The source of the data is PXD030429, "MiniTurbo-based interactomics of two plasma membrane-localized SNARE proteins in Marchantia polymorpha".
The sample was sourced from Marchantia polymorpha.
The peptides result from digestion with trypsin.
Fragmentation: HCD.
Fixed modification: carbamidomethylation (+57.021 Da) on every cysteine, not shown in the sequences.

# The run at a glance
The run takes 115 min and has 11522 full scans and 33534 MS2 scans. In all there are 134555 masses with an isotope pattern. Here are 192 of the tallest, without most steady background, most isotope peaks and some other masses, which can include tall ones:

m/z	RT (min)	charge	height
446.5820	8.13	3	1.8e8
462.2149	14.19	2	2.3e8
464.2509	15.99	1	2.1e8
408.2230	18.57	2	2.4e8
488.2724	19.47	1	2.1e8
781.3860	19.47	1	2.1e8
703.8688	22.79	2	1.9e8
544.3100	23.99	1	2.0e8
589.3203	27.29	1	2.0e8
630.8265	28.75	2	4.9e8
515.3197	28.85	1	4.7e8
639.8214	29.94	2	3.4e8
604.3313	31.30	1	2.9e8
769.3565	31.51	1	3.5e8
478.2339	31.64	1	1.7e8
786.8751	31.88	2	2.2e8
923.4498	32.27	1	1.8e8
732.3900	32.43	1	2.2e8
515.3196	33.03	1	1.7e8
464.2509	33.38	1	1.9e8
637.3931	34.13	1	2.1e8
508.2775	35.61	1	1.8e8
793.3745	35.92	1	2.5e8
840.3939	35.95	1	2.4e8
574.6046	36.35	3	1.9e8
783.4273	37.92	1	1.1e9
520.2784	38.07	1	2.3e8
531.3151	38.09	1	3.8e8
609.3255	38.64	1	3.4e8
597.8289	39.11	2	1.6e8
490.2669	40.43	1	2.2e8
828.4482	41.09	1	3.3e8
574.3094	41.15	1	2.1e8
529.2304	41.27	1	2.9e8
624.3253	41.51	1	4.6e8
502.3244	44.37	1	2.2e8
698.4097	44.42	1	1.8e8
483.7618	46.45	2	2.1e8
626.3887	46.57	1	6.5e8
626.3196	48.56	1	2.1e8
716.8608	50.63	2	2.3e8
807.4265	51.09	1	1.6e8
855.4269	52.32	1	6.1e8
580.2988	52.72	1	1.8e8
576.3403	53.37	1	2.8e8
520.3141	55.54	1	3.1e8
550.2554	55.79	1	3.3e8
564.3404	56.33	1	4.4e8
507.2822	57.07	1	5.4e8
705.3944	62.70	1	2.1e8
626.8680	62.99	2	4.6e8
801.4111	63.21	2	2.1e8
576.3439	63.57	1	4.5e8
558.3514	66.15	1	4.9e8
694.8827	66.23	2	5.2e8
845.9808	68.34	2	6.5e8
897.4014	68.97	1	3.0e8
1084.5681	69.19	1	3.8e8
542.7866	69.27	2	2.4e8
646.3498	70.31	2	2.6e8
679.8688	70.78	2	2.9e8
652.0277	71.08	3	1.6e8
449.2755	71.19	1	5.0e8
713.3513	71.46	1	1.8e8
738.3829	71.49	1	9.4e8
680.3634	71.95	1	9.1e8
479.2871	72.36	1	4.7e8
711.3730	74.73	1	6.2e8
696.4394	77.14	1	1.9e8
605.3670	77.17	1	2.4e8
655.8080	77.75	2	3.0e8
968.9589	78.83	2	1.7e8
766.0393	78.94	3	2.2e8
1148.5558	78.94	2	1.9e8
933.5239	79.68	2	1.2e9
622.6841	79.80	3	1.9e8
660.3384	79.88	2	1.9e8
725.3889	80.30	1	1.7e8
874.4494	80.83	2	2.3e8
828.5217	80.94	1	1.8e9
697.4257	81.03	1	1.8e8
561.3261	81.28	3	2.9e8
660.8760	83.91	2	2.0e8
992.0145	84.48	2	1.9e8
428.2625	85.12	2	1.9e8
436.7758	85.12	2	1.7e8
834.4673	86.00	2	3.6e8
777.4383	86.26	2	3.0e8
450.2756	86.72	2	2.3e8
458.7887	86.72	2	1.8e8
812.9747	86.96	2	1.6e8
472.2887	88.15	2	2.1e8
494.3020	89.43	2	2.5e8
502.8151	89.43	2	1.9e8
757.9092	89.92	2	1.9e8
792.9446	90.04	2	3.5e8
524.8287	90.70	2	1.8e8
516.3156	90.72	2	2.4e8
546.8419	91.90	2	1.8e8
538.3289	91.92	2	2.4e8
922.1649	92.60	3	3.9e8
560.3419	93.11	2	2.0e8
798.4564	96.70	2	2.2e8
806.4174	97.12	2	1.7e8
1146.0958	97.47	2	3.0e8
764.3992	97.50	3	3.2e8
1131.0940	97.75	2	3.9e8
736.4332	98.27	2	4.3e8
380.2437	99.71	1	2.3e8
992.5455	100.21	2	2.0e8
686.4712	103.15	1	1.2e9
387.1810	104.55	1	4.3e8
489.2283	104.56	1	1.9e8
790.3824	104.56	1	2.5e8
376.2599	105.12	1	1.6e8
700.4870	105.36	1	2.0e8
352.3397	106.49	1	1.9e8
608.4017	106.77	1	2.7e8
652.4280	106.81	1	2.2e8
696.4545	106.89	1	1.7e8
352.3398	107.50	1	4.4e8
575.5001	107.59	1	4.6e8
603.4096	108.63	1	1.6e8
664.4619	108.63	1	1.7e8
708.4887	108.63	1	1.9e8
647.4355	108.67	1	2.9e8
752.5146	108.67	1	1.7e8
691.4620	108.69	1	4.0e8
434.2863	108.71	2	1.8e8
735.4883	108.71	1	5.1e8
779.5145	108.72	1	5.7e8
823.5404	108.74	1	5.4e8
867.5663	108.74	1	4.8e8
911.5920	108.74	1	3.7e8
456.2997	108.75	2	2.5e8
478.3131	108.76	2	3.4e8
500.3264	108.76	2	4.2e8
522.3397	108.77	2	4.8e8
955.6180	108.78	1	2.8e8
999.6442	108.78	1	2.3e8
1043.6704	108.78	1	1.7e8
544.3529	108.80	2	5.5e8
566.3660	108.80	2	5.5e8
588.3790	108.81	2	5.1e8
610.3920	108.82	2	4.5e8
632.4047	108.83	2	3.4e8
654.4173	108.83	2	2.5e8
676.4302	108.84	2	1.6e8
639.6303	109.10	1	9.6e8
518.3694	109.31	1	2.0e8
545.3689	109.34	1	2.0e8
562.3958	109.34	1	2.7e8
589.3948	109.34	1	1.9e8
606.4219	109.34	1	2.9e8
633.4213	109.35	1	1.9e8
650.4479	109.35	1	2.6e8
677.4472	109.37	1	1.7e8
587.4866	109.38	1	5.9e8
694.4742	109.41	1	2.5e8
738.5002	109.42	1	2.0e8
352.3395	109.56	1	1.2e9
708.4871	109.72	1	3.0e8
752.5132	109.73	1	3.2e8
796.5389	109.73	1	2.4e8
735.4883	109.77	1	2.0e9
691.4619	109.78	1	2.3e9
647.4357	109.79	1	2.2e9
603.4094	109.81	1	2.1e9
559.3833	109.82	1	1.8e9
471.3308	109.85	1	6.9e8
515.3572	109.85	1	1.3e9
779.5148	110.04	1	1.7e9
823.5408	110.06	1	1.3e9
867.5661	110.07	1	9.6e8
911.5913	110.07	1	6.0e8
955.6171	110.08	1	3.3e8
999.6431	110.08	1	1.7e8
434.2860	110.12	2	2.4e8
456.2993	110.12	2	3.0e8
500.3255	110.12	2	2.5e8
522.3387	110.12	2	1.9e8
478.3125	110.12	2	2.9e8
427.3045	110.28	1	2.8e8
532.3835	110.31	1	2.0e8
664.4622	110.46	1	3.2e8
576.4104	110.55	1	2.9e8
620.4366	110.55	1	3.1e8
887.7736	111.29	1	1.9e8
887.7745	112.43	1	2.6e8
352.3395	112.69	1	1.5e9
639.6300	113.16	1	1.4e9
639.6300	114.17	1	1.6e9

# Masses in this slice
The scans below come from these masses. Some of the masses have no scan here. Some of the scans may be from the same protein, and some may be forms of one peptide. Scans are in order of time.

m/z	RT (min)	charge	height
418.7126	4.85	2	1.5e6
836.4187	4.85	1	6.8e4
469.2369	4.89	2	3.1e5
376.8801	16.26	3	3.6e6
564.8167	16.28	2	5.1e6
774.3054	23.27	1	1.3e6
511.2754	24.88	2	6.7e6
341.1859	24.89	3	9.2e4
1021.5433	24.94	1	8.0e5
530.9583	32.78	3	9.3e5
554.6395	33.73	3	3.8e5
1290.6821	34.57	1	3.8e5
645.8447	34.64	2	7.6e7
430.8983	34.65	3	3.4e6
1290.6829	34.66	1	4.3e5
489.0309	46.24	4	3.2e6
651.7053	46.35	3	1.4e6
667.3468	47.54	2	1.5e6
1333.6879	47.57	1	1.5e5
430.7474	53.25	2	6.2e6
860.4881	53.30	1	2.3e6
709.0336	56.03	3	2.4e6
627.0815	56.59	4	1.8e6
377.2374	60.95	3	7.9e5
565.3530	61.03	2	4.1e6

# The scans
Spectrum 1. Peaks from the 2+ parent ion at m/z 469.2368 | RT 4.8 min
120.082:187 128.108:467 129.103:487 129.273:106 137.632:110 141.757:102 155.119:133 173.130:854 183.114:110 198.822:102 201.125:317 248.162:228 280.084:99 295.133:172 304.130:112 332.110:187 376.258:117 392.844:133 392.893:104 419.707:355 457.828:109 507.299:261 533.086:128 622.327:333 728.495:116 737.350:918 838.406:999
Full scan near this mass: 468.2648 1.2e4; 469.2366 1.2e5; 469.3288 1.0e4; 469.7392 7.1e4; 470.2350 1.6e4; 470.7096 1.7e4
Marked peaks: 129.103 is y1-H2O | 173.130 is a2 | 183.114 is b2-H2O | 201.125 is b2 | 248.162 is y2 | 332.110 is internal TDD | 376.258 is y3 | 419.707 is y7++ | 507.299 is y4 | 622.327 is y5 | 737.350 is y6 | 838.406 is y7
Best candidate: VTDDMKTK, 0.99

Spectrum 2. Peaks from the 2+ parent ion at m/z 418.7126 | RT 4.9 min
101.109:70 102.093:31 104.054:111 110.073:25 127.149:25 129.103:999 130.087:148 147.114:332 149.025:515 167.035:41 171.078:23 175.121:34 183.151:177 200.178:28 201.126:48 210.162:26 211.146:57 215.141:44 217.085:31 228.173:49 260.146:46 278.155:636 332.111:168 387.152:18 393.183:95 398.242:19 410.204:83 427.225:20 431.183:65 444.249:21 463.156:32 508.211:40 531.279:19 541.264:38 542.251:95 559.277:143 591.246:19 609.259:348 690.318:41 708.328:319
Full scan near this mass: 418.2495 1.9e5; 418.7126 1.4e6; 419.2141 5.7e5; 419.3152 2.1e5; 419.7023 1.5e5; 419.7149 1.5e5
Marked peaks: 101.109 is a1 | 104.054 is M immonium | 129.103 is y1-H2O | 130.087 is y1-NH3 | 147.114 is y1 | 200.178 is a2 | 201.126 is internal VT | 210.162 is b2-H2O | 211.146 is b2-NH3 | 217.085 is internal TD | 228.173 is b2 | 260.146 is y2-H2O | 278.155 is y2 | 332.111 is internal TDD | 393.183 is y3 | 410.204 is precursor-NH3++ | 427.225 is b4-NH3 | 431.183 is internal VTDD | 444.249 is b4 | 463.156 is internal TDDM | 508.211 is y4 | 531.279 is a5 | 541.264 is b5-H2O | 542.251 is b5-NH3 | 559.277 is b5 | 591.246 is y5-H2O | 609.259 is y5 | 690.318 is b6 | 708.328 is y6
Best candidate: KVTDDMK, 0.99

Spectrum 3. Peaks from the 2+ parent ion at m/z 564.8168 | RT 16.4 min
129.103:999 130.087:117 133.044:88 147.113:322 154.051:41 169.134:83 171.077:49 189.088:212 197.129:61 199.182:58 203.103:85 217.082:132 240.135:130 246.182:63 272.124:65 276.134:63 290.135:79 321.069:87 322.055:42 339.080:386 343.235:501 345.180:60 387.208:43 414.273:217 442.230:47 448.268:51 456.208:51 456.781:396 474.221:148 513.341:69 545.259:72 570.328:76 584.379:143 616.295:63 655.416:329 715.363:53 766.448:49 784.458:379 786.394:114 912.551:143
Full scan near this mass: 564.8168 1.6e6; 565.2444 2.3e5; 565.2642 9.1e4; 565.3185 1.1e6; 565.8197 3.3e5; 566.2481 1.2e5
Marked peaks: 129.103 is y1-H2O | 130.087 is y1-NH3 | 147.113 is y1 | 169.134 is internal PV-CO | 189.088 is a2 | 197.129 is internal PV | 217.082 is b2 | 246.182 is y2 | 272.124 is internal EAA | 343.235 is y3 | 345.180 is b3 | 414.273 is y4 | 442.230 is b9++ | 448.268 is y9-NH3++ | 456.208 is b4-H2O | 456.781 is y9++ | 474.221 is b4 | 513.341 is y5 | 545.259 is b5 | 584.379 is y6 | 616.295 is b6 | 655.416 is y7 | 715.363 is b7 | 766.448 is y8-H2O | 784.458 is y8 | 786.394 is b8 | 912.551 is y9
Best candidate: SEKEAAVAPVK, 0.99

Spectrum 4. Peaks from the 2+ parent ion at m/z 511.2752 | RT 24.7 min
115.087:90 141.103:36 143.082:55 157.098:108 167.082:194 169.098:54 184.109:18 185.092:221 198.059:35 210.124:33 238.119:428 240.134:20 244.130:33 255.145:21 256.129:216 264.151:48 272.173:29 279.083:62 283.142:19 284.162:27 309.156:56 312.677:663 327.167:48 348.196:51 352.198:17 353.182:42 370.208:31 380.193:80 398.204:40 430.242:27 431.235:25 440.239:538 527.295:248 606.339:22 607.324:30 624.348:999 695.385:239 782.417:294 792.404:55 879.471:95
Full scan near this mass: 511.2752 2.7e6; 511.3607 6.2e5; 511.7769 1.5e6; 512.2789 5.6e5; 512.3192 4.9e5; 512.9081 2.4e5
Marked peaks: 115.087 is a2 | 141.103 is internal AP-CO | 143.082 is b2 | 157.098 is internal PS-CO | 167.082 is internal PS-H2O | 169.098 is internal AP | 185.092 is internal PS | 238.119 is internal APS-H2O | 240.134 is b3 | 255.145 is y2-NH3 | 256.129 is internal APS | 264.151 is y5++ | 272.173 is y2 | 309.156 is b4-H2O | 312.677 is y6++ | 327.167 is b4 | 348.196 is y7++ | 353.182 is internal PSAP | 370.208 is a5 | 380.193 is b5-H2O | 398.204 is b5 | 430.242 is y4 | 431.235 is y9-H2O++ | 440.239 is y9++ | 527.295 is y5 | 606.339 is y6-H2O | 607.324 is y6-NH3 | 624.348 is y6 | 695.385 is y7 | 782.417 is y8 | 879.471 is y9
Best candidate: AAPSAPPSAPR, 0.99

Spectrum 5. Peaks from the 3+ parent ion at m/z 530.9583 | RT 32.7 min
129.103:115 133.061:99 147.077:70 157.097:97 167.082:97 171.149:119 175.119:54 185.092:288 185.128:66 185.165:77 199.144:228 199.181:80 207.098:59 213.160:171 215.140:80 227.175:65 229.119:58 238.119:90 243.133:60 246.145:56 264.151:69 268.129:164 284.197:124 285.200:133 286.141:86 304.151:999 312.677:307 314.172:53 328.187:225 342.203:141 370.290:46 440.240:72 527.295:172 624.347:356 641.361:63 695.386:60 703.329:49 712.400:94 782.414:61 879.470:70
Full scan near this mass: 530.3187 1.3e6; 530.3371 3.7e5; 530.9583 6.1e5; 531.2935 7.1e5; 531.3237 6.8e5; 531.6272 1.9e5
Against scan 4, the neutral mass is about 569.32 Da heavier. Shared peaks include that scan's y5, y5++, y6, y6++, y7, y8, y9 and y9++. Moved by the same mass: scan 4's b2 to 712.400 (b8 here).
Marked peaks: 175.119 is y1 | 264.151 is y5++ | 312.677 is y6++ | 440.240 is y9++ | 527.295 is y5 | 624.347 is y6 | 641.361 is b7 | 695.386 is y7 | 712.400 is b8 | 782.414 is y8 | 879.470 is y9
Best candidate: ATKAPTAAPSAPPSAPR, 0.90

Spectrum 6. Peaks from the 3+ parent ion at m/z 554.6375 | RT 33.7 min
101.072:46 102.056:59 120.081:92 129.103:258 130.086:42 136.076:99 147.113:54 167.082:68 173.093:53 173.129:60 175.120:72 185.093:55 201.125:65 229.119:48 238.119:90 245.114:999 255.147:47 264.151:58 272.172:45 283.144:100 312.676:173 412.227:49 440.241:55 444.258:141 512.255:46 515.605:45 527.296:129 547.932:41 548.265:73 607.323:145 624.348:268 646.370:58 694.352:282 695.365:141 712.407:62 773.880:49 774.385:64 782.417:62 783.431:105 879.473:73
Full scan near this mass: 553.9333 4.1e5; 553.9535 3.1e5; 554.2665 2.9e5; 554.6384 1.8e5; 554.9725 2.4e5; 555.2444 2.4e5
Relative to scan 5, this peptide measures about 71.04 Da heavier. The peaks in common include that scan's y1, y5, y5++, y6, y6++, y8, y9 and y9++. Shifted by that mass: that scan's b7 to 712.407 (b8 here), b8 to 783.431 (b9 here).
Marked peaks: 175.120 is y1 | 255.147 is y2-NH3 | 264.151 is y5++ | 272.172 is y2 | 312.676 is y6++ | 412.227 is y4-H2O | 440.241 is y9++ | 527.296 is y5 | 607.323 is y6-NH3 | 624.348 is y6 | 712.407 is b8 | 782.417 is y8 | 783.431 is b9 | 879.473 is y9
Best candidate: AATKAPTAAPSAPPSAPR, 0.90

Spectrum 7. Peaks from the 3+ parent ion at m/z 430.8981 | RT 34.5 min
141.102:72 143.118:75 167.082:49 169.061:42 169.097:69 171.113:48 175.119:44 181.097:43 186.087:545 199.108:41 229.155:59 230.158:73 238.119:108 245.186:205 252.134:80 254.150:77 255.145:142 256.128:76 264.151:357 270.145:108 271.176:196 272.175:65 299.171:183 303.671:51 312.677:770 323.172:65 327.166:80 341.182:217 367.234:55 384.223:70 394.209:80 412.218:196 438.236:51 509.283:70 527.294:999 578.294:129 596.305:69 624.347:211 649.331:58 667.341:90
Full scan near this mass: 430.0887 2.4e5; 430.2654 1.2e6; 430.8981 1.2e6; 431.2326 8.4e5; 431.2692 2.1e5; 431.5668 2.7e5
Against scan 4, this peptide measures about 269.14 Da heavier. The peaks in common include that scan's y2, y5, y5++, y6 and y6++. Shifted by that mass: that scan's b2 to 412.218 (b5 here), b4 to 596.305 (b7 here), b5 to 667.341 (b8 here).
Marked peaks: 141.102 is a2 | 169.097 is b2 | 171.113 is internal PT-CO | 175.119 is y1 | 181.097 is internal PT-H2O | 199.108 is internal PT | 238.119 is internal APS-H2O | 252.134 is b3-H2O | 255.145 is y2-NH3 | 256.128 is internal APS | 264.151 is y5++ | 270.145 is b3 | 272.175 is y2 | 303.671 is y6-H2O++ | 312.677 is y6++ | 323.172 is b4-H2O | 327.166 is internal AAPS | 341.182 is b4 | 384.223 is a5 | 394.209 is b5-H2O | 412.218 is b5 | 438.236 is internal PTAAP | 509.283 is y5-H2O | 527.294 is y5 | 578.294 is b7-H2O | 596.305 is b7 | 624.347 is y6 | 649.331 is b8-H2O | 667.341 is b8
Best candidate: APTAAPSAPPSAPR, 0.99

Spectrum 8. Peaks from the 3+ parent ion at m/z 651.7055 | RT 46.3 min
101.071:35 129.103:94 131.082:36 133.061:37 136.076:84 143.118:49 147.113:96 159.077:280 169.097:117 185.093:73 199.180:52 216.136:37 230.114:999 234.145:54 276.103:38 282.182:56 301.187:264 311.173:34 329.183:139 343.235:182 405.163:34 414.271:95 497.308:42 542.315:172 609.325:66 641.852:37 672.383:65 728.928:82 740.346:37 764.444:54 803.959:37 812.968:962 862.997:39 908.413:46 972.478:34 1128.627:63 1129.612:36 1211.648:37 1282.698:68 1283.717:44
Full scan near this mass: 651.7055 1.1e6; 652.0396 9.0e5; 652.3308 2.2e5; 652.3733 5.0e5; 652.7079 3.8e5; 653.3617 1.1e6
Relative to scan 3, this peptide measures about 824.48 Da heavier. The peaks in common include scan 3's y1, y3 and y4.
Marked peaks: 129.103 is y1-H2O | 131.082 is a2 | 147.113 is y1 | 159.077 is b2 | 169.097 is internal PA | 216.136 is internal SK | 230.114 is b3 | 282.182 is internal PAI | 301.187 is a4 | 311.173 is b4-H2O | 329.183 is b4 | 343.235 is y3 | 414.271 is y4 | 497.308 is internal PAISK | 672.383 is y13++ | 728.928 is y14++ | 764.444 is y15++ | 803.959 is y16-H2O++ | 812.968 is y16++ | 1128.627 is y11
Best candidate: TGAVPAISKSEKEAAVAPVK, 0.99

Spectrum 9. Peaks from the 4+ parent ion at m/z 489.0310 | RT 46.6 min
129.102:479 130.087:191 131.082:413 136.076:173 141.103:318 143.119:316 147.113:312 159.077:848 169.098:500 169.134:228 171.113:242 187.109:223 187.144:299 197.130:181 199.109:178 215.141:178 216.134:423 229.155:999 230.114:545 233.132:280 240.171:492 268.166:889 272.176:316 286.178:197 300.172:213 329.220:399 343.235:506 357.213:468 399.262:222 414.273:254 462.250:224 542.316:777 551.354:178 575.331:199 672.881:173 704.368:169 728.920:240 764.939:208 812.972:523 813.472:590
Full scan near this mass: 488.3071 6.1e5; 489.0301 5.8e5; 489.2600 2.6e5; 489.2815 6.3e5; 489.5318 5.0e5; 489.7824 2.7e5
Same neutral mass as scan 8, in a different charge state and at about the same time. Shared peaks include that scan's b2, b3, y1, y3, y4, y14++ and y16++.
Marked peaks: 129.102 is y1-H2O | 130.087 is y1-NH3 | 131.082 is a2 | 147.113 is y1 | 159.077 is b2 | 229.155 is y2-NH3 | 230.114 is b3 | 268.166 is internal AVP | 329.220 is internal ISK | 343.235 is y3 | 414.273 is y4 | 542.316 is y16+++ | 728.920 is y14++ | 812.972 is y16++ | 813.472 is y16++ iso1
Best candidate: TGAVPAISKSEKEAAVAPVK, 0.90

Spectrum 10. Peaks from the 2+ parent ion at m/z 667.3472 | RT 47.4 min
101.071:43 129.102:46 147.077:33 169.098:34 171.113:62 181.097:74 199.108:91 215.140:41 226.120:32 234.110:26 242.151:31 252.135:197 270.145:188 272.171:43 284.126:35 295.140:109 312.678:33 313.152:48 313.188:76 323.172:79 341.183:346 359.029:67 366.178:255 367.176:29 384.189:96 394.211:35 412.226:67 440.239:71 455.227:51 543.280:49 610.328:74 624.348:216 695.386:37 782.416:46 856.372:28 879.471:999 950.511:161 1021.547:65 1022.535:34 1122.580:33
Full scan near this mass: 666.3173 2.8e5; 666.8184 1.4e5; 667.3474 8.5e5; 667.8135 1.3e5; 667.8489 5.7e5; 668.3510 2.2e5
Relative to scan 7, this peptide measures about 43.01 Da heavier. The peaks in common include that scan's y2 and y6. Moved by the same mass: that scan's b3 to 313.152, b4 to 384.189, b5 to 455.227.
Marked peaks: 169.098 is internal AP | 171.113 is internal PT-CO | 181.097 is internal PT-H2O | 199.108 is internal PT | 252.135 is internal PTA-H2O | 270.145 is internal PTA | 272.171 is y2 | 295.140 is b3-H2O | 313.152 is b3 | 341.183 is internal PTAA | 366.178 is b4-H2O | 384.189 is b4 | 440.239 is y9++ | 455.227 is b5 | 610.328 is y13++ | 624.348 is y6 | 695.386 is y7 | 782.416 is y8 | 879.471 is y9 | 950.511 is y10 | 1021.547 is y11
Best candidate: [+43.0058]-APTAAPSAPPSAPR, 0.90

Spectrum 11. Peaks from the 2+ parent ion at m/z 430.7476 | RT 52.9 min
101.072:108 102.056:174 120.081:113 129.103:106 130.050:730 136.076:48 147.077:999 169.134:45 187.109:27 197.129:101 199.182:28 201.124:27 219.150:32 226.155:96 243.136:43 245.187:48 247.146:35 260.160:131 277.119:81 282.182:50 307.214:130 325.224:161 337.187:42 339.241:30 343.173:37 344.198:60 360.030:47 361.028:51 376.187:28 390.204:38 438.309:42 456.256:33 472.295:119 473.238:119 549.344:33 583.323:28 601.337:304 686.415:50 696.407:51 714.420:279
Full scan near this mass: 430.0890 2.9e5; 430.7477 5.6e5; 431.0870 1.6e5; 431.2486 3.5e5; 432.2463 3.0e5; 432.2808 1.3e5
Marked peaks: 101.072 is Q immonium | 102.056 is E immonium | 120.081 is F immonium | 130.050 is y1-NH3 | 147.077 is y1 | 169.134 is internal PV-CO | 197.129 is internal PV | 219.150 is internal VF-CO | 226.155 is b2 | 243.136 is y2-NH3 | 247.146 is internal VF | 260.160 is y2 | 277.119 is internal FE | 307.214 is b3-H2O | 325.224 is b3 | 344.198 is internal PVF | 376.187 is internal VFE | 390.204 is internal FEL | 472.295 is b4 | 473.238 is internal PVFE | 583.323 is b5-H2O | 601.337 is b5 | 696.407 is b6-H2O | 714.420 is b6
Best candidate: KPVFELQ, 0.98

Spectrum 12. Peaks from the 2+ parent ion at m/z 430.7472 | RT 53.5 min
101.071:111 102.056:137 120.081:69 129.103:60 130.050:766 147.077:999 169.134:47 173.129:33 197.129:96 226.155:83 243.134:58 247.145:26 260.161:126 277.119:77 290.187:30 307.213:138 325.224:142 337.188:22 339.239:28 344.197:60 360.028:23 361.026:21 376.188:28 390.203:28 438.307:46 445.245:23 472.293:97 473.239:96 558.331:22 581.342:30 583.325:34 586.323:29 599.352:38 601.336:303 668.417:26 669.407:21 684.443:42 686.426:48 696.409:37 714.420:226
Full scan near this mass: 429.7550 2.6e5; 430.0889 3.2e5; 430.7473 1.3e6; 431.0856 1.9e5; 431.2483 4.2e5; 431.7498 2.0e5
Same precursor as scan 11. Recurring here: scan 11's b2, b3, b4, b5, b6, y1 and y2.
Marked peaks: 101.071 is Q immonium | 102.056 is E immonium | 120.081 is F immonium | 130.050 is y1-NH3 | 147.077 is y1 | 169.134 is internal PV-CO | 197.129 is internal PV | 226.155 is b2 | 243.134 is y2-NH3 | 247.145 is internal VF | 260.161 is y2 | 277.119 is internal FE | 307.213 is b3-H2O | 325.224 is b3 | 344.197 is internal PVF | 376.188 is internal VFE | 390.203 is internal FEL | 472.293 is b4 | 473.239 is internal PVFE | 583.325 is b5-H2O | 586.323 is internal PVFEL | 601.336 is b5 | 686.426 is a6 | 696.409 is b6-H2O | 714.420 is b6
Best candidate: KPVFELQ, 0.98

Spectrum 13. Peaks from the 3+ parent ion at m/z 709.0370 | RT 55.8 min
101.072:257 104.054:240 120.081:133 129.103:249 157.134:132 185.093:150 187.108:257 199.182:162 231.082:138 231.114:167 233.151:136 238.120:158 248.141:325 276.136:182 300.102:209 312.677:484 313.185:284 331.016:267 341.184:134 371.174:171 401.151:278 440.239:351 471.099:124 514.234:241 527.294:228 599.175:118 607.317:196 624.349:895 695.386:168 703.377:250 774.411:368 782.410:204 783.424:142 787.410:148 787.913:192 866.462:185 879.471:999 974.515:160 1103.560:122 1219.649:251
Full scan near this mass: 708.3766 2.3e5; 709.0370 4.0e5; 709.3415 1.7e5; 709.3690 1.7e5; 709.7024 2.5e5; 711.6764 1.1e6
Against scan 6, this peptide measures about 463.20 Da heavier. Shared peaks include scan 6's y5, y6, y6++, y8, y9 and y9++.
Marked peaks: 101.072 is a1 | 104.054 is M immonium | 120.081 is F immonium | 185.093 is internal PS | 248.141 is a2 | 276.136 is b2 | 312.677 is y6++ | 341.184 is internal APTA | 440.239 is y9++ | 527.294 is y5 | 607.317 is y6-NH3 | 624.349 is y6 | 695.386 is y7 | 782.410 is y8 | 879.471 is y9 | 1219.649 is y13
Best candidate: QFGMAATKAPTAAPSAPPSAPR, 0.90

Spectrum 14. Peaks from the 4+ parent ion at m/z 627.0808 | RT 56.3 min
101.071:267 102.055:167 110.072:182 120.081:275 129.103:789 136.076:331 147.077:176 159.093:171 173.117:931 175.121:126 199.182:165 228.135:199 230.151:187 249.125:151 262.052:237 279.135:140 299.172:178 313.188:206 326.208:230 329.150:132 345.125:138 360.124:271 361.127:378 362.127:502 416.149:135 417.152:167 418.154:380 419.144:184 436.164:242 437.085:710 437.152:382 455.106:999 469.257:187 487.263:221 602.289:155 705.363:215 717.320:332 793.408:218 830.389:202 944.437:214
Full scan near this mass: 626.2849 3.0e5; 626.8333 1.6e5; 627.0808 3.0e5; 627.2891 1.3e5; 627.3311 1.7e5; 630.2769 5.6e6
Marked peaks: 101.071 is Q immonium | 102.055 is E immonium | 110.072 is H immonium | 159.093 is W immonium | 175.121 is y1 | 469.257 is y4-H2O | 487.263 is y4 | 602.289 is y5 | 705.363 is y12-H2O++ | 717.320 is y6 | 830.389 is y7 | 944.437 is y8
Best candidate: KWVIEHQVGNKQLNIDDTNPR at M+1, 0.85

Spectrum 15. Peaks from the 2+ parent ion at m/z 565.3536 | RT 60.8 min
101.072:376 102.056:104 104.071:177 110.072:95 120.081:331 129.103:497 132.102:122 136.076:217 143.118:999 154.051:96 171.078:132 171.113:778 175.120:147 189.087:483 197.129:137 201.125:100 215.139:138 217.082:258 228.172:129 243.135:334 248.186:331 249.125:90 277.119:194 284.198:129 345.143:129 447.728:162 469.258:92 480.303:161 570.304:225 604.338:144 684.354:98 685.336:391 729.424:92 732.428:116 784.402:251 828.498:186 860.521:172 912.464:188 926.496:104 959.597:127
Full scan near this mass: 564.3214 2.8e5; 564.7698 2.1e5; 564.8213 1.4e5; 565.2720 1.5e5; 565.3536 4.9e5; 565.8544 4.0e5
Marked peaks: 102.056 is E immonium | 120.081 is F immonium | 132.102 is y1 | 143.118 is a2 | 171.113 is b2 | 243.135 is y2-H2O | 480.303 is y8++ | 604.338 is y5 | 732.428 is y6 | 860.521 is y7 | 959.597 is y8
Best candidate: AVVKKPVFEL, 0.99

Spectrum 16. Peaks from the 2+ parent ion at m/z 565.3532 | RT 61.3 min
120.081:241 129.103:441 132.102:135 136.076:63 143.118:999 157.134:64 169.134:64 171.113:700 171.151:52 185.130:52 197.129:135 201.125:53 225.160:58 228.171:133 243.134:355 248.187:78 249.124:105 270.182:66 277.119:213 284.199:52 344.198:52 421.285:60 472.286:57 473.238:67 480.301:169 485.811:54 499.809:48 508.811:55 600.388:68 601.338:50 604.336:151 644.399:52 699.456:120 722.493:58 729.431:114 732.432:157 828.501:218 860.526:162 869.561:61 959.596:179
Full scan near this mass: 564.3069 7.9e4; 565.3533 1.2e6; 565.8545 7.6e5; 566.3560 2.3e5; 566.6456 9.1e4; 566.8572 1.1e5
Same precursor as scan 15. Shared peaks include scan 15's b2, y1, y5, y6, y7, y8 and y8++.
Marked peaks: 120.081 is F immonium | 132.102 is y1 | 143.118 is a2 | 169.134 is internal PV-CO | 171.113 is b2 | 197.129 is internal PV | 228.171 is internal VK | 243.134 is y2-H2O | 249.124 is internal FE-CO | 270.182 is b3 | 277.119 is internal FE | 344.198 is internal PVF | 473.238 is internal PVFE | 480.301 is y8++ | 499.809 is b9++ | 604.336 is y5 | 722.493 is b7 | 732.432 is y6 | 860.526 is y7 | 869.561 is b8 | 959.596 is y8
Best candidate: AVVKKPVFEL, 0.99

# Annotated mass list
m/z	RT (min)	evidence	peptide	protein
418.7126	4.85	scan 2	KVTDDMK	C-CAP/cofactor C-like domain-containing protein (A0A176VNS2)
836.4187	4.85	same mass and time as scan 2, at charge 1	KVTDDMK	C-CAP/cofactor C-like domain-containing protein (A0A176VNS2)
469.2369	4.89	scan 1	VTDDMKTK	C-CAP/cofactor C-like domain-containing protein (A0A176VNS2)
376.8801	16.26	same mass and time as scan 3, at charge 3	SEKEAAVAPVK	C-CAP/cofactor C-like domain-containing protein (A0A176VNS2)
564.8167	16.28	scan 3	SEKEAAVAPVK	C-CAP/cofactor C-like domain-containing protein (A0A176VNS2)
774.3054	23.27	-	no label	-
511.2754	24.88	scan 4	AAPSAPPSAPR	C-CAP/cofactor C-like domain-containing protein (A0A176VNS2)
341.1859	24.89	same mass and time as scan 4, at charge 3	AAPSAPPSAPR	C-CAP/cofactor C-like domain-containing protein (A0A176VNS2)
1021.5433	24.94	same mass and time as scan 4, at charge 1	AAPSAPPSAPR	C-CAP/cofactor C-like domain-containing protein (A0A176VNS2)
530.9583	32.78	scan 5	ATKAPTAAPSAPPSAPR	C-CAP/cofactor C-like domain-containing protein (A0A176VNS2)
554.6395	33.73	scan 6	AATKAPTAAPSAPPSAPR	C-CAP/cofactor C-like domain-containing protein (A0A176VNS2)
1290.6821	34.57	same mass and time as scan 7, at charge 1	APTAAPSAPPSAPR	C-CAP/cofactor C-like domain-containing protein (A0A176VNS2)
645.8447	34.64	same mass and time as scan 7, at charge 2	APTAAPSAPPSAPR	C-CAP/cofactor C-like domain-containing protein (A0A176VNS2)
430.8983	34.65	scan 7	APTAAPSAPPSAPR	C-CAP/cofactor C-like domain-containing protein (A0A176VNS2)
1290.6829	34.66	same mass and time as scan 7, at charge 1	APTAAPSAPPSAPR	C-CAP/cofactor C-like domain-containing protein (A0A176VNS2)
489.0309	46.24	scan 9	TGAVPAISKSEKEAAVAPVK	C-CAP/cofactor C-like domain-containing protein (A0A176VNS2)
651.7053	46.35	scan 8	TGAVPAISKSEKEAAVAPVK	C-CAP/cofactor C-like domain-containing protein (A0A176VNS2)
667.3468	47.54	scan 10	[+43.0058]-APTAAPSAPPSAPR	C-CAP/cofactor C-like domain-containing protein (A0A176VNS2)
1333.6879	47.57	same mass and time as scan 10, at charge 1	[+43.0058]-APTAAPSAPPSAPR	C-CAP/cofactor C-like domain-containing protein (A0A176VNS2)
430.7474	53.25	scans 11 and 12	KPVFELQ	C-CAP/cofactor C-like domain-containing protein (A0A176VNS2)
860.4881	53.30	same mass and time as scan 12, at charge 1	KPVFELQ	C-CAP/cofactor C-like domain-containing protein (A0A176VNS2)
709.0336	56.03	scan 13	QFGMAATKAPTAAPSAPPSAPR	C-CAP/cofactor C-like domain-containing protein (A0A176VNS2)
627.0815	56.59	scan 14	KWVIEHQVGNKQLNIDDTNPR at M+1	C-CAP/cofactor C-like domain-containing protein (A0A176VNS2)
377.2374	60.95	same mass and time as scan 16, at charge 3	AVVKKPVFEL	C-CAP/cofactor C-like domain-containing protein (A0A176VNS2)
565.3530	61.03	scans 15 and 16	AVVKKPVFEL	C-CAP/cofactor C-like domain-containing protein (A0A176VNS2)

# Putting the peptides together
- Scans 1, 2, 3, 4, 5, 6, 7, 8, 9, 10, 11, 12, 13, 14, 15 and 16: 12 peptides of C-CAP/cofactor C-like domain-containing protein (AXG93_613s1030, A0A176VNS2). These scans cover residues 243-264, 322-330, 336-366 and 370-390 of its 520 residues.